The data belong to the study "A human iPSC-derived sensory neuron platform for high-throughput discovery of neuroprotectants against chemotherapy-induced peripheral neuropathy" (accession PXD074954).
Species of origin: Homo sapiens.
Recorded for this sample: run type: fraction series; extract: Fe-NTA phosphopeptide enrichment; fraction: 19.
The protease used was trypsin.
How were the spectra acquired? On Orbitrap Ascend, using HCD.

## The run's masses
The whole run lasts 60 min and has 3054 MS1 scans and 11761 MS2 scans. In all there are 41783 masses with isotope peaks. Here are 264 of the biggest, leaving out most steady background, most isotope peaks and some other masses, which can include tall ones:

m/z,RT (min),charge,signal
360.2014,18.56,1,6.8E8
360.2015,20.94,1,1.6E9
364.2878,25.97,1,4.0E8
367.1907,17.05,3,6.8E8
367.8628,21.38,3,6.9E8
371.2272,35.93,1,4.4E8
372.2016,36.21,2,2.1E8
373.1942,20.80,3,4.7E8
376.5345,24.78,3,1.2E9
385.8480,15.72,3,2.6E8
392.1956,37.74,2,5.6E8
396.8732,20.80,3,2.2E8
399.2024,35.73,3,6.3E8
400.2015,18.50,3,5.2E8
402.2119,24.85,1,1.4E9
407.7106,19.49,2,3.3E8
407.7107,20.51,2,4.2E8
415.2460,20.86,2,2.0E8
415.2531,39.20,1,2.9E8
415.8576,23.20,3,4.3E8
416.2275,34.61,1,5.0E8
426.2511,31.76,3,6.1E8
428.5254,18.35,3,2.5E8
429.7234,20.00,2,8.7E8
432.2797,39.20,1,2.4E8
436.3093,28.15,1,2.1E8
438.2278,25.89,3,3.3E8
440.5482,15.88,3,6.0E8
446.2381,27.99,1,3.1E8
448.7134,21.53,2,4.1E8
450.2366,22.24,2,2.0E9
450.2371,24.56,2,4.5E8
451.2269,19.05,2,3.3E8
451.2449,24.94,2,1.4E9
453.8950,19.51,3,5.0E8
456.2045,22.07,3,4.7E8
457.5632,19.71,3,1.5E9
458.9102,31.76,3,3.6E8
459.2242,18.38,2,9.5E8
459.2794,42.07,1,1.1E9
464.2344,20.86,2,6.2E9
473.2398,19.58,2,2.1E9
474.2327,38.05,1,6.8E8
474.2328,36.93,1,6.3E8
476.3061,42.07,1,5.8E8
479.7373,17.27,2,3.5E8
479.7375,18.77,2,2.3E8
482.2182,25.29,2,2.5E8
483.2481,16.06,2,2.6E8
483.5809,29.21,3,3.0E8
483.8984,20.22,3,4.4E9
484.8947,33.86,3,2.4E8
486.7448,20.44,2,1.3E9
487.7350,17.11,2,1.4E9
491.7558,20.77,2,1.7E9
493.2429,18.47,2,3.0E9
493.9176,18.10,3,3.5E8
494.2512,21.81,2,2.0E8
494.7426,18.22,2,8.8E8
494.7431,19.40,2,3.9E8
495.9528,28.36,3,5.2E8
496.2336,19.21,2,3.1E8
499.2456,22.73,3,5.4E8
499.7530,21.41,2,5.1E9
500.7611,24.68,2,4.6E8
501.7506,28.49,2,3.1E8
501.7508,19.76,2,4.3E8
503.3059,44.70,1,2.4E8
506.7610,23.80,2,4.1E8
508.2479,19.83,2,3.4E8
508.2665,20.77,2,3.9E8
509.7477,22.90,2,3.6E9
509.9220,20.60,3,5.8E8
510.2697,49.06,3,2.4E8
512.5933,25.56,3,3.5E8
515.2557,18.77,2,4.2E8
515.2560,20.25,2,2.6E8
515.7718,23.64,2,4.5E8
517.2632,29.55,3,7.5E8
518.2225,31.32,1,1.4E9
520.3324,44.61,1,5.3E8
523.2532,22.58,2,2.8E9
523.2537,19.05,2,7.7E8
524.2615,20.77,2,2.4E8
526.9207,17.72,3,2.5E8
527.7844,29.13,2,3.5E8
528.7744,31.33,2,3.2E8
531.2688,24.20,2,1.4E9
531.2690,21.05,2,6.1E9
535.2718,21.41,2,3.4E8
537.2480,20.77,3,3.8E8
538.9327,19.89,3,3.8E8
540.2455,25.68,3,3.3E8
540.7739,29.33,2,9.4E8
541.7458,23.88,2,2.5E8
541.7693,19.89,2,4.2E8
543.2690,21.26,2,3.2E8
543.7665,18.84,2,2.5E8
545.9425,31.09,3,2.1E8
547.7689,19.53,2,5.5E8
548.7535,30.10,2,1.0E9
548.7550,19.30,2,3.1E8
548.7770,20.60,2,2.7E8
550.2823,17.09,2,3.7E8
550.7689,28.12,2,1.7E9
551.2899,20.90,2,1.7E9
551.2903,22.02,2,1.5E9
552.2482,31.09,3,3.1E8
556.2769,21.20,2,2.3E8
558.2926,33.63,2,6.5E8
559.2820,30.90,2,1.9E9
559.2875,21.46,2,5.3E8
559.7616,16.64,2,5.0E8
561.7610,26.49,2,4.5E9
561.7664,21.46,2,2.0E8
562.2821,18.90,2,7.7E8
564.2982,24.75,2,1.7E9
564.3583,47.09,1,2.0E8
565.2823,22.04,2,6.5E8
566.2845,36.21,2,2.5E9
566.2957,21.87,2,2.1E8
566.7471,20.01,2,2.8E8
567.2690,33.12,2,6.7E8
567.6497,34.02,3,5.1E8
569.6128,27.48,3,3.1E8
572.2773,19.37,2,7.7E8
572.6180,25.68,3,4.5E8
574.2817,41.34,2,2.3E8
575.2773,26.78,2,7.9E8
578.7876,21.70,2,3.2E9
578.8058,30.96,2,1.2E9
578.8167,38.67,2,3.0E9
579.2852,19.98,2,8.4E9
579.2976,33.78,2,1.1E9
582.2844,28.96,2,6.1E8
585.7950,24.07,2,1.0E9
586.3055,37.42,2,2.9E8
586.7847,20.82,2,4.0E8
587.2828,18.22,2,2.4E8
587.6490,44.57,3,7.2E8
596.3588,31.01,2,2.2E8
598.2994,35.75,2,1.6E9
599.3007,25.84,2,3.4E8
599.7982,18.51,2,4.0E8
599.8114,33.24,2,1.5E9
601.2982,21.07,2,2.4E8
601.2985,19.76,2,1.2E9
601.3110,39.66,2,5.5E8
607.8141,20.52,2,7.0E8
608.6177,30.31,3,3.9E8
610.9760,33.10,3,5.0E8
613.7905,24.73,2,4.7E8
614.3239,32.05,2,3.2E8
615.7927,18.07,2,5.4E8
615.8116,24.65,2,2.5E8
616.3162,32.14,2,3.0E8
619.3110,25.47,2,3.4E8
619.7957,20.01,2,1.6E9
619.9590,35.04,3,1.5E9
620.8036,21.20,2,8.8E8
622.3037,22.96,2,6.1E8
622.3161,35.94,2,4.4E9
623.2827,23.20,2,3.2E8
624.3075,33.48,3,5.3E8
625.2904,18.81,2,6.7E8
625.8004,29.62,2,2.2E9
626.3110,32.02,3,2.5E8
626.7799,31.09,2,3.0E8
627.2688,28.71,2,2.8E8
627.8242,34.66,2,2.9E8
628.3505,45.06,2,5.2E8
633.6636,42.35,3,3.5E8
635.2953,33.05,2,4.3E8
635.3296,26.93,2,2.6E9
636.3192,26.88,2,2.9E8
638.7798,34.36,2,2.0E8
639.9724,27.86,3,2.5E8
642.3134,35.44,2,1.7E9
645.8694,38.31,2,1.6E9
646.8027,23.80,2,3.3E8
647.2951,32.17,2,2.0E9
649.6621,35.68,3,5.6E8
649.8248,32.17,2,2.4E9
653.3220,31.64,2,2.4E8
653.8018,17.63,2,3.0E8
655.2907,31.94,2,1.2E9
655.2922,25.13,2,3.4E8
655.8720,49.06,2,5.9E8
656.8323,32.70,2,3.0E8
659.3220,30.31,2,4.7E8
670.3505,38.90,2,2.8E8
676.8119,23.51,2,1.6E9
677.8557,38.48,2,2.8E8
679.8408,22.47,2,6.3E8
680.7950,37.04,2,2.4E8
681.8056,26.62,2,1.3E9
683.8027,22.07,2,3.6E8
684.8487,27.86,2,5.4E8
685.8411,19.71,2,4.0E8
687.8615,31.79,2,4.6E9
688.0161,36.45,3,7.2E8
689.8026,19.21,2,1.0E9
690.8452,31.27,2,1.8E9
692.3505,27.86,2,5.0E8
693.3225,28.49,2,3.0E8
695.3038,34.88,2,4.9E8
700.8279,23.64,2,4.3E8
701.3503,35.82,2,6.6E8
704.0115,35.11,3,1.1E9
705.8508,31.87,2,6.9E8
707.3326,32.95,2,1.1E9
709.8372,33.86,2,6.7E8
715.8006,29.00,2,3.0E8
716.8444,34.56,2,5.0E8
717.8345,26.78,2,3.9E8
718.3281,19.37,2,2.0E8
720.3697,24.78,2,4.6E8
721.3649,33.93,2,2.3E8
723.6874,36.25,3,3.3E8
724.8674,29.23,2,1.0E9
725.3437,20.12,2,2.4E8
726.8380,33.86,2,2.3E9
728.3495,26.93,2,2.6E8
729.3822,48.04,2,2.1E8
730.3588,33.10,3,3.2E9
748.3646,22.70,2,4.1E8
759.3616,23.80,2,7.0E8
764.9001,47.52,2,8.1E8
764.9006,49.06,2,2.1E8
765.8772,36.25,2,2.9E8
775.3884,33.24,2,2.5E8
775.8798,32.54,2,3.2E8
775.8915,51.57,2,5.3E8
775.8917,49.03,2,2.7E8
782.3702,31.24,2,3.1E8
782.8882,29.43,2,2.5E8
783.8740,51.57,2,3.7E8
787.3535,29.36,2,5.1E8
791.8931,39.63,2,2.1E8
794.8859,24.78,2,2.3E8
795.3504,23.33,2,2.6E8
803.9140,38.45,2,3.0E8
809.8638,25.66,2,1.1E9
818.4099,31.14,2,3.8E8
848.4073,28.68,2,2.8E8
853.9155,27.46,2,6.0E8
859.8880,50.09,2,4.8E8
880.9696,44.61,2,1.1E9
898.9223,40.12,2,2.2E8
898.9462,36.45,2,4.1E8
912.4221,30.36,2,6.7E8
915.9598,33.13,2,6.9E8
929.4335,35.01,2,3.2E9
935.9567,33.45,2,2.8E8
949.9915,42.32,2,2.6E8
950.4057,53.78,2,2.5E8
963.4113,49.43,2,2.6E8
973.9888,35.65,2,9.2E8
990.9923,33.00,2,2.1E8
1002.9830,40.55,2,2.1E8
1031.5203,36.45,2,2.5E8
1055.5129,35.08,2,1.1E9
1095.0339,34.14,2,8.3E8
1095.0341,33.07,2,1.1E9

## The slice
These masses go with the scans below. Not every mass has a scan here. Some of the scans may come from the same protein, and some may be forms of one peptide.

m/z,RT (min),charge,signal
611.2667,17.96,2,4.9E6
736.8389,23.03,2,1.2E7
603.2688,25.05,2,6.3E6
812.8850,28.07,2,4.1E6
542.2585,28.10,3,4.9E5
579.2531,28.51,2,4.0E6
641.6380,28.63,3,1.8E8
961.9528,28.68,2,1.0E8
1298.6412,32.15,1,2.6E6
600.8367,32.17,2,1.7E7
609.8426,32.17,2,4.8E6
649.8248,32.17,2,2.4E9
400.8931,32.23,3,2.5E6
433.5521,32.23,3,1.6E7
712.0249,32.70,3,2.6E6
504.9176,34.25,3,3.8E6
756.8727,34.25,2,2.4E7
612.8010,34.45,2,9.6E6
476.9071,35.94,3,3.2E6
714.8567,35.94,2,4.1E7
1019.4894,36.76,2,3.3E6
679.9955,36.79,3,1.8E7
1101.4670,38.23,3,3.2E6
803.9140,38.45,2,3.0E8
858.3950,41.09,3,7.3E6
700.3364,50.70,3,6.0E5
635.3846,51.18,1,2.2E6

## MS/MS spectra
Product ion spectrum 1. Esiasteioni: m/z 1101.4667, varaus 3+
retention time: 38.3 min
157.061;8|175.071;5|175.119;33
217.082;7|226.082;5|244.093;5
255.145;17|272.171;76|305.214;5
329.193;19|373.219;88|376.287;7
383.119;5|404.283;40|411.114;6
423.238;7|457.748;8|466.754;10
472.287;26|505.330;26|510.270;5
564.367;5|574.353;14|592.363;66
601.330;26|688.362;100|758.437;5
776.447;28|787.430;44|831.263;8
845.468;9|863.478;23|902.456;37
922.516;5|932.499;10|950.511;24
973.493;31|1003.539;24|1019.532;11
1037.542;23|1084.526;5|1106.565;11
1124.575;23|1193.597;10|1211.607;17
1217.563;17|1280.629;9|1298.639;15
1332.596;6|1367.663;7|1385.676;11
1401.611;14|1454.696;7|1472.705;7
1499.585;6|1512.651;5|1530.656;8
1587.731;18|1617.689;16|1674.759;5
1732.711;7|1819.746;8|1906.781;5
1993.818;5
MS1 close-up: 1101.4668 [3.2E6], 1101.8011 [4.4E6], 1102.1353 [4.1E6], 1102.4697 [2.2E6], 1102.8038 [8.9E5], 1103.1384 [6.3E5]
Fragment ions:
- 175.119: y1
- 272.171: y2
- 373.219: y3
- 472.287: y4
- 601.330: y5
- 688.362: y6
- 787.430: y7
- 902.456: y8
- 973.493: y9
- 1217.563: y11
- 1332.596: y12
- 1499.585: y13
- 404.283: b1
- 505.330: b2
- 592.363: b3
- 776.447: b5
- 863.478: b6
- 950.511: b7
- 1037.542: b8
- 1124.575: b9
- 1211.607: b10
- 1298.639: b11
- 1385.676: b12
- 1472.705: b13
- 1587.731: b14
- 1674.759: b15
- 255.145: y2-NH3
- 1084.526: y10-H2O
- 1401.611: y13-H3PO4
- 1530.656: y14-H3PO4
- 1617.689: y15-H3PO4
- 1732.711: y16-H3PO4
- 1819.746: y17-H3PO4
- 1906.781: y18-H3PO4
- 1993.818: y19-H3PO4
- 574.353: b3-H2O
- 758.437: b5-H2O
- 845.468: b6-H2O
- 932.499: b7-H2O
- 1019.532: b8-H2O
- 1106.565: b9-H2O
- 1193.597: b10-H2O
- 1280.629: b11-H2O
- 1367.663: b12-H2O
- 1454.696: b13-H2O
- 376.287: a1
- 564.367: a3
- 922.516: a7
- 157.061: int SS-H2O
- 175.071: int SS
- 217.082: int SE
- 305.214: cleaved tag
Best hit: [TMTpro]-VTSPSSSSSSSSSDSES[Phospho]DDEADVSEVTPR (firm)
From: Isoform 2 of NADH dehydrogenase [ubiquinone] flavoprotein 3, mitochondrial (NDUFV3, P56181-2)

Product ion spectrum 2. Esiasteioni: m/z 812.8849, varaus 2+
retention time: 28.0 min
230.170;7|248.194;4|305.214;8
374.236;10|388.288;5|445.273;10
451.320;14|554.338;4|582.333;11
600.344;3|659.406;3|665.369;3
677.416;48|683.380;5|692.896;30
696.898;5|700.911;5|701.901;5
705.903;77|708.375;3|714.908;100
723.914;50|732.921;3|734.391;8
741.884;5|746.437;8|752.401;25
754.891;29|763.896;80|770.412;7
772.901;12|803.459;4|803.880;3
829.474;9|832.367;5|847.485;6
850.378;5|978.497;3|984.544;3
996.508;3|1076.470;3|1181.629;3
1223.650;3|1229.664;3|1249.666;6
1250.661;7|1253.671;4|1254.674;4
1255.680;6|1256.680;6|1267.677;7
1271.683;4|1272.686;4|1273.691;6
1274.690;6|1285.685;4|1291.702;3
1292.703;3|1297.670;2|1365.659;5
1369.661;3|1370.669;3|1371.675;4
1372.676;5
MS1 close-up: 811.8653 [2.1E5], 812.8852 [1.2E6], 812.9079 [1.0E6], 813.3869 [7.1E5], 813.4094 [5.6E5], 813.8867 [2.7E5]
Fragment ions:
- 451.320: y1
- 677.416: y3
- 659.406: y3-H2O
- 746.437: y4-H3PO4
- 847.485: y5-H3PO4
- 984.544: y6-H3PO4
- 445.273: b2-H3PO4
- 582.333: b3-H3PO4
- 683.380: b4-H3PO4
- 850.378: b5-H3PO4
- 1076.470: b7-H3PO4
- 763.896: precursor-H3PO4 2+
- 803.880: precursor-H2O 2+
- 305.214: cleaved tag
Best hit: [TMTpro]-S[Phospho]AHTS[Phospho]PEK[TMTpro] (firm)
From: C-Jun-amino-terminal kinase-interacting protein 3 (MAPK8IP3, Q9UPT6)

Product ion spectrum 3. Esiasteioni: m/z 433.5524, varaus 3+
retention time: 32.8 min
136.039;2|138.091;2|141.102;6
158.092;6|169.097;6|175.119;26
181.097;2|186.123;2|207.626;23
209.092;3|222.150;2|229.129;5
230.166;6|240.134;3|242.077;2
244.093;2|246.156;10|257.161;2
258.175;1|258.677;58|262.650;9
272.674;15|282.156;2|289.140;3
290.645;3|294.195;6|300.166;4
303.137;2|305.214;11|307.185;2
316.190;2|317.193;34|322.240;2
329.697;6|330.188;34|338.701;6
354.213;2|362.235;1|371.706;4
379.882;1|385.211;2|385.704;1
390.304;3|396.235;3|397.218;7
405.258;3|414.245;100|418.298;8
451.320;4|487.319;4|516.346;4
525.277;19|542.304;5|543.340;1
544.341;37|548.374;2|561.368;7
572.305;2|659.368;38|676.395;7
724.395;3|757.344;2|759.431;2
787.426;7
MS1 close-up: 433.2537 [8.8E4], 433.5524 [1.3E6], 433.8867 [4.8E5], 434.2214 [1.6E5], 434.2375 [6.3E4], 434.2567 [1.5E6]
Fragment ions:
- 175.119: y1
- 246.156: y2
- 317.193: y3
- 414.245: y4
- 207.626: y4 2+
- 542.304: y5
- 418.298: b1
- 757.344: b4
- 158.092: y1-NH3
- 229.129: y2-NH3
- 300.166: y3-NH3
- 396.235: y4-H2O
- 397.218: y4-NH3
- 525.277: y5-NH3
- 487.319: b2-H3PO4
- 544.341: b3-H3PO4
- 659.368: b4-H3PO4
- 787.426: b5-H3PO4
- 390.304: a1
- 141.102: int PA-CO
- 169.097: int PA
- 240.134: int PAA
- 244.093: int DQ
- 305.214: cleaved tag
Best hit: [TMTpro]-LS[Phospho]GDQPAAR (firm)
From: Treacle protein (TCOF1, Q13428)

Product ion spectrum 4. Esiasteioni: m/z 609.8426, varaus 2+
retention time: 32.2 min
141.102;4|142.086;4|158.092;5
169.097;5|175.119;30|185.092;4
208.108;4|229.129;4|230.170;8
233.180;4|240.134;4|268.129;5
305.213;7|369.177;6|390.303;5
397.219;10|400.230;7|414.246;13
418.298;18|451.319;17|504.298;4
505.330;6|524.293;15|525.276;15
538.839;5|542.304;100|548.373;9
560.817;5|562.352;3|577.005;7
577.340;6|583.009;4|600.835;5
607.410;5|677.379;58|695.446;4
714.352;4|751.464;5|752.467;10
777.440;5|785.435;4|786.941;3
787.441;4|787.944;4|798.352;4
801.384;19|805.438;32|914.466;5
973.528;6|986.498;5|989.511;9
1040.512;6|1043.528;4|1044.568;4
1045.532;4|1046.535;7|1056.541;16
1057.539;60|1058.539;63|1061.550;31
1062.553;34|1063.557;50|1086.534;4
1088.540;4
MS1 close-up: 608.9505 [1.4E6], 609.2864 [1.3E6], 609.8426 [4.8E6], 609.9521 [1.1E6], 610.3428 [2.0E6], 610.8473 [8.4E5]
Against scan 3, the neutral mass is about 79.96 Da lighter. The peaks in common include scan 3's b1, y1, y4 and y5. Shifted by that mass: that scan's b4 to 677.379.
Fragment ions:
- 175.119: y1
- 414.246: y4
- 542.304: y5
- 714.352: y7
- 801.384: y8
- 418.298: b1
- 505.330: b2
- 562.352: b3
- 677.379: b4
- 805.438: b5
- 973.528: b7
- 1044.568: b8
- 158.092: y1-NH3
- 229.129: y2-NH3
- 397.219: y4-NH3
- 525.276: y5-NH3
- 390.303: a1
- 777.440: a5
- 600.835: precursor-H2O 2+
- 141.102: int PA-CO
- 169.097: int PA
- 240.134: int PAA
- 305.213: cleaved tag
Best hit: [TMTpro]-LSGDQPAAR (firm)
From: Treacle protein (TCOF1, Q13428)

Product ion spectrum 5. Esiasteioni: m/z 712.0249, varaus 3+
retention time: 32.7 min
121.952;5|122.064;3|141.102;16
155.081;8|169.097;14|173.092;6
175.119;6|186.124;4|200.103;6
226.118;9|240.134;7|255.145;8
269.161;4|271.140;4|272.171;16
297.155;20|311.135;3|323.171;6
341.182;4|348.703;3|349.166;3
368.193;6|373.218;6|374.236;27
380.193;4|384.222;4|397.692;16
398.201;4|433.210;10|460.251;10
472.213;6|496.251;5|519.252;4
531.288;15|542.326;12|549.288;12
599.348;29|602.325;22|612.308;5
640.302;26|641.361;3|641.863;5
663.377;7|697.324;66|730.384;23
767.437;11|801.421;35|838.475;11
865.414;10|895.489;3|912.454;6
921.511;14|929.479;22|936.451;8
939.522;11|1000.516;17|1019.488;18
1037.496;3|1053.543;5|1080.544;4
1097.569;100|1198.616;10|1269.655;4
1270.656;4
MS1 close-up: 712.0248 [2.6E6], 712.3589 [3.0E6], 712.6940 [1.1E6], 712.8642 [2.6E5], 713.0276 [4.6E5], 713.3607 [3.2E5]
Fragment ions:
- 175.119: y1
- 272.171: y2
- 373.218: y3
- 460.251: y4
- 531.288: y5
- 602.325: y6
- 730.384: y7
- 801.421: y8
- 929.479: y9
- 1000.516: y10
- 1097.569: y11
- 549.288: y11 2+
- 1198.616: y12
- 1269.655: y13
- 472.213: b1
- 640.302: b3
- 697.324: b4
- 865.414: b6
- 936.451: b7
- 1037.496: b8
- 255.145: y2-NH3
- 912.454: y9-NH3
- 1080.544: y11-NH3
- 542.326: b3-H3PO4
- 599.348: b4-H3PO4
- 767.437: b6-H3PO4
- 838.475: b7-H3PO4
- 939.522: b8-H3PO4
- 1019.488: b8-H2O
- 612.308: a3
- 141.102: int PA-CO
- 155.081: int GP
- 169.097: int PA
- 173.092: int AT
- 200.103: int AQ
- 226.118: int PAG
- 240.134: int PAA
- 271.140: int AQA
- 297.155: int PAQ
- 323.171: int PAGP
- 341.182: int PAAT
- 368.193: int PAQA
- 398.201: int TPAQ
- 496.251: int PAQAQ
- 1270.656: y13 isotope
Best hit: [TMTpro]-S[Phospho]PAGPAATPAQAQAASTPR (firm)
From: Treacle protein (TCOF1, Q13428)

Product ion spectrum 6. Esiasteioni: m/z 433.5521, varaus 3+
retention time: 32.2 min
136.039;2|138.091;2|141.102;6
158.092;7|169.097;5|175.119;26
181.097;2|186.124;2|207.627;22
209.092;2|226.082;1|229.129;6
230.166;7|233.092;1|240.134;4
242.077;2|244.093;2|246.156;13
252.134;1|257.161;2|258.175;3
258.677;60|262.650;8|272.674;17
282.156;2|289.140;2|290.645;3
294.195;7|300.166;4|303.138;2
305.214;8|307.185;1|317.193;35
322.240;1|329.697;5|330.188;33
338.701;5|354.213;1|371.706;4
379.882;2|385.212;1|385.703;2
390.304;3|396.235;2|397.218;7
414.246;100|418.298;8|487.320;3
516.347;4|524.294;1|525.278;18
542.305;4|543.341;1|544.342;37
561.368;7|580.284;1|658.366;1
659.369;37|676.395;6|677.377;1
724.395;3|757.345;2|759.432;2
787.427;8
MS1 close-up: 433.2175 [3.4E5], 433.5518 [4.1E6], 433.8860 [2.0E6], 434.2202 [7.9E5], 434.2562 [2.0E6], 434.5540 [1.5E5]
Same precursor as scan 3. Recurring here: that scan's b1, b4, y1, y2, y3, y4, y4 2+ and y5.
Fragment ions:
- 175.119: y1
- 246.156: y2
- 317.193: y3
- 414.246: y4
- 207.627: y4 2+
- 542.305: y5
- 418.298: b1
- 757.345: b4
- 158.092: y1-NH3
- 229.129: y2-NH3
- 300.166: y3-NH3
- 396.235: y4-H2O
- 397.218: y4-NH3
- 525.278: y5-NH3
- 487.320: b2-H3PO4
- 544.342: b3-H3PO4
- 659.369: b4-H3PO4
- 787.427: b5-H3PO4
- 390.304: a1
- 141.102: int PA-CO
- 169.097: int PA
- 240.134: int PAA
- 244.093: int DQ
- 305.214: cleaved tag
Best hit: [TMTpro]-LS[Phospho]GDQPAAR (firm)
From: Treacle protein (TCOF1, Q13428)

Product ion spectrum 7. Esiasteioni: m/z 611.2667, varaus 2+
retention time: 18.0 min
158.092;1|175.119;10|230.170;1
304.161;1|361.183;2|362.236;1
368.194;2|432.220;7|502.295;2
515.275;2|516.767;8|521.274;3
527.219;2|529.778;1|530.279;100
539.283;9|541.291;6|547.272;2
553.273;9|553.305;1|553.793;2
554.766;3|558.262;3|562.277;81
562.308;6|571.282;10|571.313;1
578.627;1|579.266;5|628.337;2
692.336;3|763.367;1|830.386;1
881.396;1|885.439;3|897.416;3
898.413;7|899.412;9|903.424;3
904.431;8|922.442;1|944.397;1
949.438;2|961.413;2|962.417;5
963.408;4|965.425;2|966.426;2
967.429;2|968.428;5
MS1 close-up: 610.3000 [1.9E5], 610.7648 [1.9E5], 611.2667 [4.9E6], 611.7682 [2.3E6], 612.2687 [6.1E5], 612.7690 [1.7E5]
Fragment ions:
- 175.119: y1
- 304.161: y2
- 361.183: y3
- 432.220: y4
- 362.236: b1
- 158.092: y1-NH3
- 558.262: y6-H3PO4
- 502.295: b3-CH4SO
- 692.336: b5-H3PO4
- 763.367: b6-H3PO4
- 949.438: b8-H3PO4
- 562.277: precursor-H3PO4 2+
- 579.266: precursor-CH4SO 2+
Best hit: [TMTpro]-GGM[Oxidation]GS[Phospho]AGER (firm)
From: RNA-binding protein EWS (EWSR1, Q01844)

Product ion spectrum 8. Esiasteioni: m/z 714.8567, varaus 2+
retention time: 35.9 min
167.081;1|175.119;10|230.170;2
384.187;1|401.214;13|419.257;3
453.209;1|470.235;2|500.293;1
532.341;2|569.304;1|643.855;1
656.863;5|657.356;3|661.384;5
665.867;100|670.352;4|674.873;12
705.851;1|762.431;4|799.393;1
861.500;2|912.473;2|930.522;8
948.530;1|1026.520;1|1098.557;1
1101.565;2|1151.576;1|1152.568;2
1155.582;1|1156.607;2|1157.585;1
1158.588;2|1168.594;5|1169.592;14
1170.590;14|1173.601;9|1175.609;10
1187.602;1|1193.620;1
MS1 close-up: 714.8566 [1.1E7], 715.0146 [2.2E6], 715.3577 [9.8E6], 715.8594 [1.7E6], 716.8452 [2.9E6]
Fragment ions:
- 175.119: y1
- 401.214: y3
- 419.257: b1
- 532.341: b2
- 661.384: b3
- 762.431: b4
- 861.500: b5
- 384.187: y3-NH3
- 470.235: y4-H3PO4
- 569.304: y5-H3PO4
- 670.352: y6-H3PO4
- 799.393: y7-H3PO4
- 912.473: y8-H3PO4
- 930.522: b6-H3PO4
- 1156.607: b8-H3PO4
- 665.867: precursor-H3PO4 2+
- 705.851: precursor-H2O 2+
Best hit: [TMTpro]-NLETVS[Phospho]PER (firm)
From: Nuclear protein MDM1 (MDM1, Q8TC05)

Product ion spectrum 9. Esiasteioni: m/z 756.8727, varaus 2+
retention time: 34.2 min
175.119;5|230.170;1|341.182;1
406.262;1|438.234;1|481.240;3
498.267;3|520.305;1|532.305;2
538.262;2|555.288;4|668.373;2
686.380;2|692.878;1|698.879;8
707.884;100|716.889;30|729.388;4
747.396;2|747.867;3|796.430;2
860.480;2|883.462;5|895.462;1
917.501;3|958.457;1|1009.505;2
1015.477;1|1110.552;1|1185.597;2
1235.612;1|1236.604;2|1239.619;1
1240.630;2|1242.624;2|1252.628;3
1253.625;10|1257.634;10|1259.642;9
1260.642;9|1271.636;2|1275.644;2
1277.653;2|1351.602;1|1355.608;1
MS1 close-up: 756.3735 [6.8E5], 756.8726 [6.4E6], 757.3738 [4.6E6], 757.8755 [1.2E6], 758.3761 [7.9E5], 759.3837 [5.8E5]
Fragment ions:
- 175.119: y1
- 498.267: y4
- 555.288: y5
- 668.373: y6
- 796.430: y8
- 883.462: y9
- 406.262: b1
- 958.457: b7
- 1015.477: b8
- 481.240: y4-NH3
- 538.262: y5-NH3
- 1009.505: y11-H3PO4
- 532.305: b3-H3PO4
- 747.396: b6-H3PO4
- 860.480: b7-H3PO4
- 917.501: b8-H3PO4
- 707.884: precursor-H3PO4 2+
- 747.867: precursor-H2O 2+
Best hit: [TMTpro]-TGS[Phospho]SGALGPPER (firm)
From: Protein phosphatase 1 regulatory subunit 12C (PPP1R12C, Q9BZL4)

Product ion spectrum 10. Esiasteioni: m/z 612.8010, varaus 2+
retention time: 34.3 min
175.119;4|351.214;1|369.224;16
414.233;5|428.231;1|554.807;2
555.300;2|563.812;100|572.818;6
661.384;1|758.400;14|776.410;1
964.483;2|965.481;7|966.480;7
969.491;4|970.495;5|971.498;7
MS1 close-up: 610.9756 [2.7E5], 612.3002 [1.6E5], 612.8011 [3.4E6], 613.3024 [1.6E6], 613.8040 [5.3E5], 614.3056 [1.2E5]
Fragment ions:
- 175.119: y1
- 369.224: y3
- 351.214: y3-H2O
- 758.400: b5-H3PO4
- 563.812: precursor-H3PO4 2+
Best hit: [TMTpro]-AESPS[Phospho]PPR (fair); alternatively [TMTpro]-AES[Phospho]PSPPR (speculative)
Too few site-determining ions to place the modification firmly.
From: Motor neuron and pancreas homeobox protein 1 (MNX1, P50219)

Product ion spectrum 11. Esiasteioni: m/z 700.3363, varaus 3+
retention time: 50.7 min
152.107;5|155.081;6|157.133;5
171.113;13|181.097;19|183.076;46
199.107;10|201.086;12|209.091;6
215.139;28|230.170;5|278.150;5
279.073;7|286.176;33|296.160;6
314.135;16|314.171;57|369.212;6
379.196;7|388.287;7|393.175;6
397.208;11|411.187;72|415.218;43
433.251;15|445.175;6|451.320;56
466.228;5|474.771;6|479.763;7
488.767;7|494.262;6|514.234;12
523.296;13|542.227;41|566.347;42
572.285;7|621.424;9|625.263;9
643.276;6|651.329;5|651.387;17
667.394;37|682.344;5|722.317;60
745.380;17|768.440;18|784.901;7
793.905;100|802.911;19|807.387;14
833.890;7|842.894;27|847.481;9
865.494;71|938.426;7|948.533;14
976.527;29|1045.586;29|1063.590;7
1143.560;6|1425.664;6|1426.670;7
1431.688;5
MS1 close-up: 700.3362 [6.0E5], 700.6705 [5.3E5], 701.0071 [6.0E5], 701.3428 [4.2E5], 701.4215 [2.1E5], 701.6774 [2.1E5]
Fragment ions:
- 451.320: y1
- 566.347: y2
- 667.394: y3
- 768.440: y4
- 865.494: y5
- 433.251: y5 2+
- 1143.560: y7
- 572.285: y7 2+
- 842.894: y12 2+
- 201.086: b2
- 314.171: b3
- 415.218: b4
- 847.481: y5-H2O
- 948.533: y6-H3PO4
- 474.771: y6-H3PO4 2+
- 1045.586: y7-H3PO4
- 523.296: y7-H3PO4 2+
- 745.380: y11-H3PO4 2+
- 793.905: y12-H3PO4 2+
- 833.890: y12-H2O 2+
- 183.076: b2-H2O
- 296.160: b3-H2O
- 397.208: b4-H2O
- 494.262: b5-H2O
- 807.387: b8-H2O
- 938.426: b9-H2O
- 286.176: a3
- 171.113: int TP-CO
- 181.097: int TP-H2O
- 199.107: int TP
- 215.139: int LT
- 279.073: int PT[Phospho]
- 314.135: int PTD
- 411.187: int PPTD
- 445.175: int PTDM
- 542.227: int PPTDM
Best hit: [Acetyl]-SALTPPTDMPT[Phospho]PTTDK[TMTpro] (firm)
From: Isoform 3 of Protein RUFY3 (RUFY3, Q7L099-3) (or a close relative)

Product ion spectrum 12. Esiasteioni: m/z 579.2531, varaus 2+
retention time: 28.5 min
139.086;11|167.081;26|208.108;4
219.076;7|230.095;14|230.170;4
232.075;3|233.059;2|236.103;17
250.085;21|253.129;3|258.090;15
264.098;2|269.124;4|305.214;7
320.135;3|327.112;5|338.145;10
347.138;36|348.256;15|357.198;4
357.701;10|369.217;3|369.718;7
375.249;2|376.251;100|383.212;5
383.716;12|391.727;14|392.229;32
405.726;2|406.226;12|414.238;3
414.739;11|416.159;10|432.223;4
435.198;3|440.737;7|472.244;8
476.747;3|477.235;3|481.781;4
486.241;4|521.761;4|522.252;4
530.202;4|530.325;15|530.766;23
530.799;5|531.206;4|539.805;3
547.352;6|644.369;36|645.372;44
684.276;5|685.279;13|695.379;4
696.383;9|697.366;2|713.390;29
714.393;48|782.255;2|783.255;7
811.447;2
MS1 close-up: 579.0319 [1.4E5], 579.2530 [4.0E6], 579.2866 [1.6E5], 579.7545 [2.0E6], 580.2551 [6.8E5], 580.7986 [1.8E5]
Fragment ions:
- 250.085: y2
- 347.138: y3
- 782.255: y7
- 376.251: b1
- 530.325: b3
- 644.369: b4
- 232.075: y2-H2O
- 416.159: y4-H3PO4
- 530.202: y5-H3PO4
- 684.276: y7-H3PO4
- 713.390: b5-H3PO4
- 348.256: a1
- 269.124: int PGN
- 305.214: cleaved tag
Best hit: [TMTpro]-APGNS[Phospho]PC[Carbamidomethyl]A (firm)
From: Ankyrin repeat and SAM domain-containing protein 6 (ANKS6, Q68DC2)

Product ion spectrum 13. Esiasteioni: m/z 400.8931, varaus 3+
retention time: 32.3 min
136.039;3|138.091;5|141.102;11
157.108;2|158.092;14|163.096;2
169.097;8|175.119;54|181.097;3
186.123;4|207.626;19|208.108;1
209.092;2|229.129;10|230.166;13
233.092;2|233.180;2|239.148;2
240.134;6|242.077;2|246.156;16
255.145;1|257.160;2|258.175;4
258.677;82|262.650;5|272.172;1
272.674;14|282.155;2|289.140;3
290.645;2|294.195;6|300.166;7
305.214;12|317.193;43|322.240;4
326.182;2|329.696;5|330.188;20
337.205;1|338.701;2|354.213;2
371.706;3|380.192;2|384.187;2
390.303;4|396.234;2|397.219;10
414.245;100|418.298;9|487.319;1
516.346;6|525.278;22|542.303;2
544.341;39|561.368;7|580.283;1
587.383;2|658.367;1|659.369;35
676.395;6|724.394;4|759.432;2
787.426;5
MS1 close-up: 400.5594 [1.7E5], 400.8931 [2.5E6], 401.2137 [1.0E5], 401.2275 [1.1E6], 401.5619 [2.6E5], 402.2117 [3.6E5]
Against scan 4, the neutral mass is about 18.01 Da lighter. Recurring here: scan 4's b1, y1, y4 and y5. Shifted by that mass: that scan's b2 to 487.319, b3 to 544.341, b4 to 659.369, b5 to 787.426.
Fragment ions:
- 175.119: y1
- 246.156: y2
- 317.193: y3
- 414.245: y4
- 207.626: y4 2+
- 542.303: y5
- 418.298: b1
- 487.319: b2
- 544.341: b3
- 659.369: b4
- 787.426: b5
- 157.108: y1-H2O
- 158.092: y1-NH3
- 229.129: y2-NH3
- 300.166: y3-NH3
- 396.234: y4-H2O
- 397.219: y4-NH3
- 525.278: y5-NH3
- 390.303: a1
- 516.346: a3
- 759.432: a5
- 141.102: int PA-CO
- 169.097: int PA
- 240.134: int PAA
- 242.077: int S[Dehydrated]GD
- 305.214: cleaved tag
Best hit: [TMTpro]-LS[Dehydrated]GDQPAAR (good)
From: Treacle protein (TCOF1, Q13428)

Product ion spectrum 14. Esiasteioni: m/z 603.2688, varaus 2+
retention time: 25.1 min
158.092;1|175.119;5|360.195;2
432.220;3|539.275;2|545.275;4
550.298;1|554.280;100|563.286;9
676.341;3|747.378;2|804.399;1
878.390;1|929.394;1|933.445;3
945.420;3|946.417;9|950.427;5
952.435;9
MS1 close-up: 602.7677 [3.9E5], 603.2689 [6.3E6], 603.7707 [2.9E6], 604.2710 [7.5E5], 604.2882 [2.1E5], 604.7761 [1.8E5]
Fragment ions:
- 175.119: y1
- 432.220: y4
- 550.298: b3
- 158.092: y1-NH3
- 676.341: b5-H3PO4
- 747.378: b6-H3PO4
- 804.399: b7-H3PO4
- 933.445: b8-H3PO4
- 554.280: precursor-H3PO4 2+
Best hit: [TMTpro]-GGMGS[Phospho]AGER (firm)
From: RNA-binding protein EWS (EWSR1, Q01844)

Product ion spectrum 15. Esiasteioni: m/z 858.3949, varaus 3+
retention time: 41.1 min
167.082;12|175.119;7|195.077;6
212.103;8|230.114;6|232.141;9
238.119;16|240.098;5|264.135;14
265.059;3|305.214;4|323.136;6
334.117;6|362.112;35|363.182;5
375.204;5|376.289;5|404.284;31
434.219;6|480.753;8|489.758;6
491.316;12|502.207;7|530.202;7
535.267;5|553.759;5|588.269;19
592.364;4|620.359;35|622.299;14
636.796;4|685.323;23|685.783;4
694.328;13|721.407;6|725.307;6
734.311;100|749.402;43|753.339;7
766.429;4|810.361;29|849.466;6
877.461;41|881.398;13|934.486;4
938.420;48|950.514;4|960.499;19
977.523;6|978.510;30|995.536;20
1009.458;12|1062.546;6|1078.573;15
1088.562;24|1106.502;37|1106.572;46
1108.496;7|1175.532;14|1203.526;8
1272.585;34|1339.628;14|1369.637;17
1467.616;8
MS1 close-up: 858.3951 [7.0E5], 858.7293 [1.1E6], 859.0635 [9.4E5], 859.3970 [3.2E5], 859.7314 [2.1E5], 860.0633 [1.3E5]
Fragment ions:
- 175.119: y1
- 232.141: y2
- 363.182: y3
- 434.219: y4
- 535.267: y5
- 622.299: y6
- 753.339: y7
- 810.361: y8
- 881.398: y9
- 938.420: y10
- 1009.458: y11
- 1106.502: y12
- 553.759: y12 2+
- 685.783: y14 2+
- 1467.616: y15
- 734.311: y15 2+
- 404.284: b1
- 491.316: b2
- 620.359: b3
- 749.402: b4
- 877.461: b5
- 978.510: b6
- 1106.572: b7
- 1175.532: y13-H3PO4
- 588.269: y13-H3PO4 2+
- 1272.585: y14-H3PO4
- 636.796: y14-H3PO4 2+
- 1369.637: y15-H3PO4
- 685.323: y15-H3PO4 2+
- 725.307: y15-H2O 2+
- 960.499: b6-H2O
- 1088.562: b7-H2O
- 376.289: a1
- 592.364: a3
- 721.407: a4
- 849.466: a5
- 950.514: a6
- 1078.573: a7
- 212.103: int QT-H2O
- 230.114: int QT
- 265.059: int PS[Phospho]
- 362.112: int PPS[Phospho]
- 530.202: int PPS[Phospho]PA
- 305.214: cleaved tag
Best hit: [TMTpro]-VSEEQTQPPS[Phospho]PAGAGMSTAMGR (firm)
From: Gamma-interferon-inducible protein 16 (IFI16, Q16666)

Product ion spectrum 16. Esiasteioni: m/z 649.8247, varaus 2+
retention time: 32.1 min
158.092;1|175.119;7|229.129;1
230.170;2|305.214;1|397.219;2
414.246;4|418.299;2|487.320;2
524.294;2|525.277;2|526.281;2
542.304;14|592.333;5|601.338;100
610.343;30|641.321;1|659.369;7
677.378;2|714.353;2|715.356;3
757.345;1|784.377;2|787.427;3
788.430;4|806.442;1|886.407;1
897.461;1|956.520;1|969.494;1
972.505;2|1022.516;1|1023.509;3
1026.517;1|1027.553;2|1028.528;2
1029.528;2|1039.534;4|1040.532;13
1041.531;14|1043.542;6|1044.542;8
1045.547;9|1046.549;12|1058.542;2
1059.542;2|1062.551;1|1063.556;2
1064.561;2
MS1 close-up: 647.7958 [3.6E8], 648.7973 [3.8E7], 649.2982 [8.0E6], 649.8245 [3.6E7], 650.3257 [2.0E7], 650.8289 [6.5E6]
Same neutral mass as scan 6, in a different charge state and at about the same time. Recurring here: that scan's b1, b4, y1, y4 and y5.
Fragment ions:
- 175.119: y1
- 414.246: y4
- 542.304: y5
- 714.353: y7
- 418.299: b1
- 757.345: b4
- 158.092: y1-NH3
- 229.129: y2-NH3
- 397.219: y4-NH3
- 525.277: y5-NH3
- 487.320: b2-H3PO4
- 659.369: b4-H3PO4
- 787.427: b5-H3PO4
- 305.214: cleaved tag
Best hit: [TMTpro]-LS[Phospho]GDQPAAR (firm)
From: Treacle protein (TCOF1, Q13428)

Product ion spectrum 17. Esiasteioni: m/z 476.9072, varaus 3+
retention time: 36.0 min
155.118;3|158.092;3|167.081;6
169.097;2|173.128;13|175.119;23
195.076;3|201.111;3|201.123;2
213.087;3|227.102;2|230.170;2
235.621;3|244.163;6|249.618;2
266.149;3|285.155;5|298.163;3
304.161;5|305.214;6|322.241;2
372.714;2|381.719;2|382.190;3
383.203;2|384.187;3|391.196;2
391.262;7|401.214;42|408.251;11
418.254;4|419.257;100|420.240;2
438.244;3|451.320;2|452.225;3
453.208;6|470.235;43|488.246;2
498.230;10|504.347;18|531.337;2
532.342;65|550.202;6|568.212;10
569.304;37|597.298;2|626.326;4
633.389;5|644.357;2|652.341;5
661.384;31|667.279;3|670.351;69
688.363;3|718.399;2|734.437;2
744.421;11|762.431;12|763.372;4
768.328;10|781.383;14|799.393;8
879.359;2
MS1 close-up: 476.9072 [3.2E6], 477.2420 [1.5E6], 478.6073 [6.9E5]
The same neutral mass as scan 8, at another charge and at about the same time. Shared peaks include scan 8's b1, b2, b3, b4, y1 and y3.
Fragment ions:
- 175.119: y1
- 304.161: y2
- 401.214: y3
- 201.111: y3 2+
- 568.212: y4
- 667.279: y5
- 768.328: y6
- 419.257: b1
- 532.342: b2
- 661.384: b3
- 762.431: b4
- 158.092: y1-NH3
- 383.203: y3-H2O
- 384.187: y3-NH3
- 470.235: y4-H3PO4
- 550.202: y4-H2O
- 235.621: y4-H3PO4 2+
- 569.304: y5-H3PO4
- 285.155: y5-H3PO4 2+
- 670.351: y6-H3PO4
- 799.393: y7-H3PO4
- 879.359: y7-H2O
- 644.357: b3-NH3
- 744.421: b4-H2O
- 391.262: a1
- 504.347: a2
- 633.389: a3
- 734.437: a4
- 173.128: int TV-CO
- 201.123: int TV
- 227.102: int PE
- 305.214: cleaved tag
Best hit: [TMTpro]-NLETVS[Phospho]PER (firm)
From: Nuclear protein MDM1 (MDM1, Q8TC05)

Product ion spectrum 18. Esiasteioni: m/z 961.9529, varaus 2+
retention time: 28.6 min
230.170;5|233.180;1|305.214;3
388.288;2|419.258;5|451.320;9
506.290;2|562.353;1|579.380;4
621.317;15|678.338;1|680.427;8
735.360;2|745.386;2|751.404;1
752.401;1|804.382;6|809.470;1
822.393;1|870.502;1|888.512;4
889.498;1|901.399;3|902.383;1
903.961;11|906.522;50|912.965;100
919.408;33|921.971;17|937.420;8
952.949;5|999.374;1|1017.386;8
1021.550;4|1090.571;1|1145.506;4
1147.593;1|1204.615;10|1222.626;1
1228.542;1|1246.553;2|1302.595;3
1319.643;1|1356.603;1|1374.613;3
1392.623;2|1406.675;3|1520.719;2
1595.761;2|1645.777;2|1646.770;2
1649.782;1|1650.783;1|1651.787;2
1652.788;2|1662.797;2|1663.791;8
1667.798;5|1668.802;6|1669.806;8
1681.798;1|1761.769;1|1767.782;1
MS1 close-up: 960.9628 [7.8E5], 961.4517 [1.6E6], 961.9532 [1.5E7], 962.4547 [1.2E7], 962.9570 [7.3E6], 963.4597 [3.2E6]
Fragment ions:
- 451.320: y1
- 579.380: y2
- 680.427: y3
- 809.470: y4
- 906.522: y5
- 1021.550: y6
- 1302.595: y9
- 419.258: b1
- 506.290: b2
- 621.317: b3
- 678.338: b4
- 735.360: b5
- 1017.386: b7
- 562.353: y2-NH3
- 888.512: y5-H2O
- 889.498: y5-NH3
- 1090.571: y7-H3PO4
- 1147.593: y8-H3PO4
- 1228.542: y8-NH3
- 1204.615: y9-H3PO4
- 1319.643: y10-H3PO4
- 1406.675: y11-H3PO4
- 804.382: b6-H3PO4
- 919.408: b7-H3PO4
- 999.374: b7-H2O
- 1145.506: b9-H3PO4
- 1246.553: b10-H3PO4
- 1374.613: b11-H3PO4
- 912.965: precursor-H3PO4 2+
- 952.949: precursor-H2O 2+
- 305.214: cleaved tag
Best hit: [TMTpro]-NSDGGS[Phospho]DPETQK[TMTpro] (firm)
From: WW domain-binding protein 4 (WBP4, O75554)

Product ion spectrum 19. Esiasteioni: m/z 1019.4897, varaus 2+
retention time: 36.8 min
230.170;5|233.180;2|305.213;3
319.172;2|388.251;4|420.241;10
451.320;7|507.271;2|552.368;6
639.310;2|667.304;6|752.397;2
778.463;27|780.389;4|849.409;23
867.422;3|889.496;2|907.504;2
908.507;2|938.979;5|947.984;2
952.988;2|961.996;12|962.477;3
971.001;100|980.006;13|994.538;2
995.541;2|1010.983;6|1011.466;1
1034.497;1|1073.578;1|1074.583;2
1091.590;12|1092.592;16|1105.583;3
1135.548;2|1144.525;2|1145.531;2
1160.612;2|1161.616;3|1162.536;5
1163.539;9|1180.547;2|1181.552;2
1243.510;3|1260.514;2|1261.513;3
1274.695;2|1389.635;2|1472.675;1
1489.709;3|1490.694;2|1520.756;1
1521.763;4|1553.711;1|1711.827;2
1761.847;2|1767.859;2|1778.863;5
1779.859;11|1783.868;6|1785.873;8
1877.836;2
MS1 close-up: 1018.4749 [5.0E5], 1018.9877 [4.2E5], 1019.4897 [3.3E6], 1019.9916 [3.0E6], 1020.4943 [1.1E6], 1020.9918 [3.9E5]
Fragment ions:
- 451.320: y1
- 552.368: y2
- 778.463: y4
- 907.504: y5
- 994.538: y6
- 1091.590: y7
- 420.241: b1
- 507.271: b2
- 667.304: b3
- 780.389: b4
- 1260.514: b8
- 889.496: y5-H2O
- 1073.578: y7-H2O
- 1160.612: y8-H3PO4
- 1520.756: y11-H3PO4
- 849.409: b5-H3PO4
- 1162.536: b8-H3PO4
- 639.310: a3
- 752.397: a4
- 1010.983: precursor-NH3 2+
- 305.213: cleaved tag
- 908.507: y5 isotope
- 995.541: y6 isotope
- 1092.592: y7 isotope
- 1161.616: y8-H3PO4 isotope
Best hit: [TMTpro]-DSC[Carbamidomethyl]IS[Phospho]PSEPETK[TMTpro] (firm)
From: E3 ubiquitin-protein ligase DTX3L (DTX3L, Q8TDB6)

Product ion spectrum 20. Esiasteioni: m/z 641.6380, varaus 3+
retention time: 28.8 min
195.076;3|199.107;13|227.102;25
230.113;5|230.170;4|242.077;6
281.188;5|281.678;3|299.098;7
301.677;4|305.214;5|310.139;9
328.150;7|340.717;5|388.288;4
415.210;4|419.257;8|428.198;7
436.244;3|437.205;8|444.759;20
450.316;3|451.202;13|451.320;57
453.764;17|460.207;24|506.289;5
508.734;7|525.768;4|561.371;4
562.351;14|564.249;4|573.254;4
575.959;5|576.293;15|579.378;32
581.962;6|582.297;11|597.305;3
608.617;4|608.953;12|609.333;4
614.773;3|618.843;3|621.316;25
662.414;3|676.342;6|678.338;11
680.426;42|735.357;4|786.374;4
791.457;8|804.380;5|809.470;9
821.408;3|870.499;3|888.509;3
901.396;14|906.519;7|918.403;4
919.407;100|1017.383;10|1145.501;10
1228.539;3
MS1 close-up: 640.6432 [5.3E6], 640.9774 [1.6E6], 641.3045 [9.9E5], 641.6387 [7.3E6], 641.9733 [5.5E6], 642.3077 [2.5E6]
Same neutral mass as scan 18, at another charge and at about the same time. The peaks in common include that scan's b4, b5, b7, y1, y2, y3, y4 and y5.
Fragment ions:
- 451.320: y1
- 579.378: y2
- 680.426: y3
- 340.717: y3 2+
- 809.470: y4
- 906.519: y5
- 453.764: y5 2+
- 419.257: b1
- 506.289: b2
- 621.316: b3
- 678.338: b4
- 735.357: b5
- 1017.383: b7
- 561.371: y2-H2O
- 562.351: y2-NH3
- 281.678: y2-NH3 2+
- 662.414: y3-H2O
- 791.457: y4-H2O
- 888.509: y5-H2O
- 444.759: y5-H2O 2+
- 1228.539: y8-NH3
- 614.773: y8-NH3 2+
- 804.380: b6-H3PO4
- 919.407: b7-H3PO4
- 1145.501: b9-H3PO4
- 199.107: int PE-CO
- 227.102: int PE
- 230.113: int TQ
- 310.139: int PET-H2O
- 328.150: int PET
- 305.214: cleaved tag
Best hit: [TMTpro]-NSDGGS[Phospho]DPETQK[TMTpro] (firm)
From: WW domain-binding protein 4 (WBP4, O75554)

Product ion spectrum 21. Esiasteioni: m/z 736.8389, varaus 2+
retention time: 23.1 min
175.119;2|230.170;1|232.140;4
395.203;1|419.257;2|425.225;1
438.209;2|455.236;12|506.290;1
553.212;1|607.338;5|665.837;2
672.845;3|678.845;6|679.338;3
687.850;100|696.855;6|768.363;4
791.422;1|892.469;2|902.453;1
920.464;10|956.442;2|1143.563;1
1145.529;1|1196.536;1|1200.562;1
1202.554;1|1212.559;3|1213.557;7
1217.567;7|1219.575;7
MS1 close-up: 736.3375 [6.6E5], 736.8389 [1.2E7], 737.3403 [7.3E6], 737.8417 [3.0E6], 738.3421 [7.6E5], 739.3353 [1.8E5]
Fragment ions:
- 175.119: y1
- 232.140: y2
- 553.212: y5
- 419.257: b1
- 506.290: b2
- 607.338: b3
- 791.422: b5
- 920.464: b6
- 455.236: y5-H3PO4
- 768.363: y8-H3PO4
- 956.442: y10-H3PO4
- 902.453: b6-H2O
- 1143.563: b9-H3PO4
- 892.469: a6
- 687.850: precursor-H3PO4 2+
Best hit: [TMTpro]-NSTPSEPGS[Phospho]GR (firm)
From: Hepatoma-derived growth factor (HDGF, P51858)

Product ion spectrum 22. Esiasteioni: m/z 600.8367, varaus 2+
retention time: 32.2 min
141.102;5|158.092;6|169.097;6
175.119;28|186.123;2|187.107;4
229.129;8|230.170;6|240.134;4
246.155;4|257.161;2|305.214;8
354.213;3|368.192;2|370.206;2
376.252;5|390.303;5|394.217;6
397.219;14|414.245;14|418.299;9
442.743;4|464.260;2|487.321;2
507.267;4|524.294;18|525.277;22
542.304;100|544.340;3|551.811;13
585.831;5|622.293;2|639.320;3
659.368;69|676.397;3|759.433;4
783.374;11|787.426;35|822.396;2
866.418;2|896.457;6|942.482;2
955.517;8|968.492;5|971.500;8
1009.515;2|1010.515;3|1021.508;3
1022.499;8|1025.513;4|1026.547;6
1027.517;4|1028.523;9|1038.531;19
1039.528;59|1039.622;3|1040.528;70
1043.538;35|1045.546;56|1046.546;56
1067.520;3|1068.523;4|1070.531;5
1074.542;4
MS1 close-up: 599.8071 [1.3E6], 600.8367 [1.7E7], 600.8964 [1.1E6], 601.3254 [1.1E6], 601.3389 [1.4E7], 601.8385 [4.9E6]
Fragment ions:
- 175.119: y1
- 246.155: y2
- 414.245: y4
- 542.304: y5
- 783.374: y8
- 418.299: b1
- 487.321: b2
- 544.340: b3
- 659.368: b4
- 787.426: b5
- 955.517: b7
- 1026.547: b8
- 158.092: y1-NH3
- 229.129: y2-NH3
- 397.219: y4-NH3
- 525.277: y5-NH3
- 639.320: y6-H2O
- 390.303: a1
- 759.433: a5
- 141.102: int PA-CO
- 169.097: int PA
- 240.134: int PAA
- 368.192: int QPAA
- 305.214: cleaved tag
Best hit: [TMTpro]-LS[Dehydrated]GDQPAAR (tentative); alternatively [TMTpro]-LSGD[Dehydrated]QPAAR (tentative)
Too few site-determining ions to place the modification firmly.
From: Treacle protein (TCOF1, Q13428)

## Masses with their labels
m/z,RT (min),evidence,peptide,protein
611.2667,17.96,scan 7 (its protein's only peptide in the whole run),[TMTpro]-GGM[Oxidation]GS[Phospho]AGER,EWSR1 (rests on one peptide)
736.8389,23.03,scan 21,[TMTpro]-NSTPSEPGS[Phospho]GR,HDGF
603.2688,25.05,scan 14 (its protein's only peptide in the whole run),[TMTpro]-GGMGS[Phospho]AGER,EWSR1 (rests on one peptide)
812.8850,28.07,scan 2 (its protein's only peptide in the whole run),[TMTpro]-S[Phospho]AHTS[Phospho]PEK[TMTpro],MAPK8IP3 (rests on one peptide)
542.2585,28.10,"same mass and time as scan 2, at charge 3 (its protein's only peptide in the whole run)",[TMTpro]-S[Phospho]AHTS[Phospho]PEK[TMTpro],MAPK8IP3 (rests on one peptide)
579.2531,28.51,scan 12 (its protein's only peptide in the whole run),[TMTpro]-APGNS[Phospho]PC[Carbamidomethyl]A,ANKS6 (rests on one peptide)
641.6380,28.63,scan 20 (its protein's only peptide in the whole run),[TMTpro]-NSDGGS[Phospho]DPETQK[TMTpro],WBP4 (rests on one peptide)
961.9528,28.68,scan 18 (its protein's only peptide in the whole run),[TMTpro]-NSDGGS[Phospho]DPETQK[TMTpro],WBP4 (rests on one peptide)
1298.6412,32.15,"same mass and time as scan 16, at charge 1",[TMTpro]-LS[Phospho]GDQPAAR,TCOF1
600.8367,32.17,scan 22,[TMTpro]-LS[Dehydrated]GDQPAAR (site uncertain),TCOF1
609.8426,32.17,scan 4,[TMTpro]-LSGDQPAAR,TCOF1
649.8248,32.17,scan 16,[TMTpro]-LS[Phospho]GDQPAAR,TCOF1
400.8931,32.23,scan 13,[TMTpro]-LS[Dehydrated]GDQPAAR,TCOF1
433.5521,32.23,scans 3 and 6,[TMTpro]-LS[Phospho]GDQPAAR,TCOF1
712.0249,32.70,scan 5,[TMTpro]-S[Phospho]PAGPAATPAQAQAASTPR,TCOF1
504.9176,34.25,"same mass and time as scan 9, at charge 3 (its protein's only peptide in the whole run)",[TMTpro]-TGS[Phospho]SGALGPPER,PPP1R12C (rests on one peptide)
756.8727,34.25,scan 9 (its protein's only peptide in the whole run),[TMTpro]-TGS[Phospho]SGALGPPER,PPP1R12C (rests on one peptide)
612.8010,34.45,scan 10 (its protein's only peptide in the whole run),[TMTpro]-AESPS[Phospho]PPR (site uncertain),MNX1 (rests on one peptide)
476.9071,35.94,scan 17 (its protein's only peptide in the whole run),[TMTpro]-NLETVS[Phospho]PER,MDM1 (rests on one peptide)
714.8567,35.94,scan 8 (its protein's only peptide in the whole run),[TMTpro]-NLETVS[Phospho]PER,MDM1 (rests on one peptide)
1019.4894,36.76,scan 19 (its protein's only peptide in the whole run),[TMTpro]-DSC[Carbamidomethyl]IS[Phospho]PSEPETK[TMTpro],DTX3L (rests on one peptide)
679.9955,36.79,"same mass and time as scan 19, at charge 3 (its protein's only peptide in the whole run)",[TMTpro]-DSC[Carbamidomethyl]IS[Phospho]PSEPETK[TMTpro],DTX3L (rests on one peptide)
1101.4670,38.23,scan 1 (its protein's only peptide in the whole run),[TMTpro]-VTSPSSSSSSSSSDSES[Phospho]DDEADVSEVTPR,NDUFV3 (rests on one peptide)
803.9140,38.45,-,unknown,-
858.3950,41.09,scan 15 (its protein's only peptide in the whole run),[TMTpro]-VSEEQTQPPS[Phospho]PAGAGMSTAMGR,IFI16 (rests on one peptide)
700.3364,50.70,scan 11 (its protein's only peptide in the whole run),[Acetyl]-SALTPPTDMPT[Phospho]PTTDK[TMTpro],RUFY3 (or a close relative) (rests on one peptide)
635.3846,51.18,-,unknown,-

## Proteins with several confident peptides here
- Scans 3, 4, 5, 6, 13, 16 and 22: 2 peptides of Treacle protein (TCOF1, Q13428). These scans cover residues 967-985 and 1349-1357 of its 1488 residues.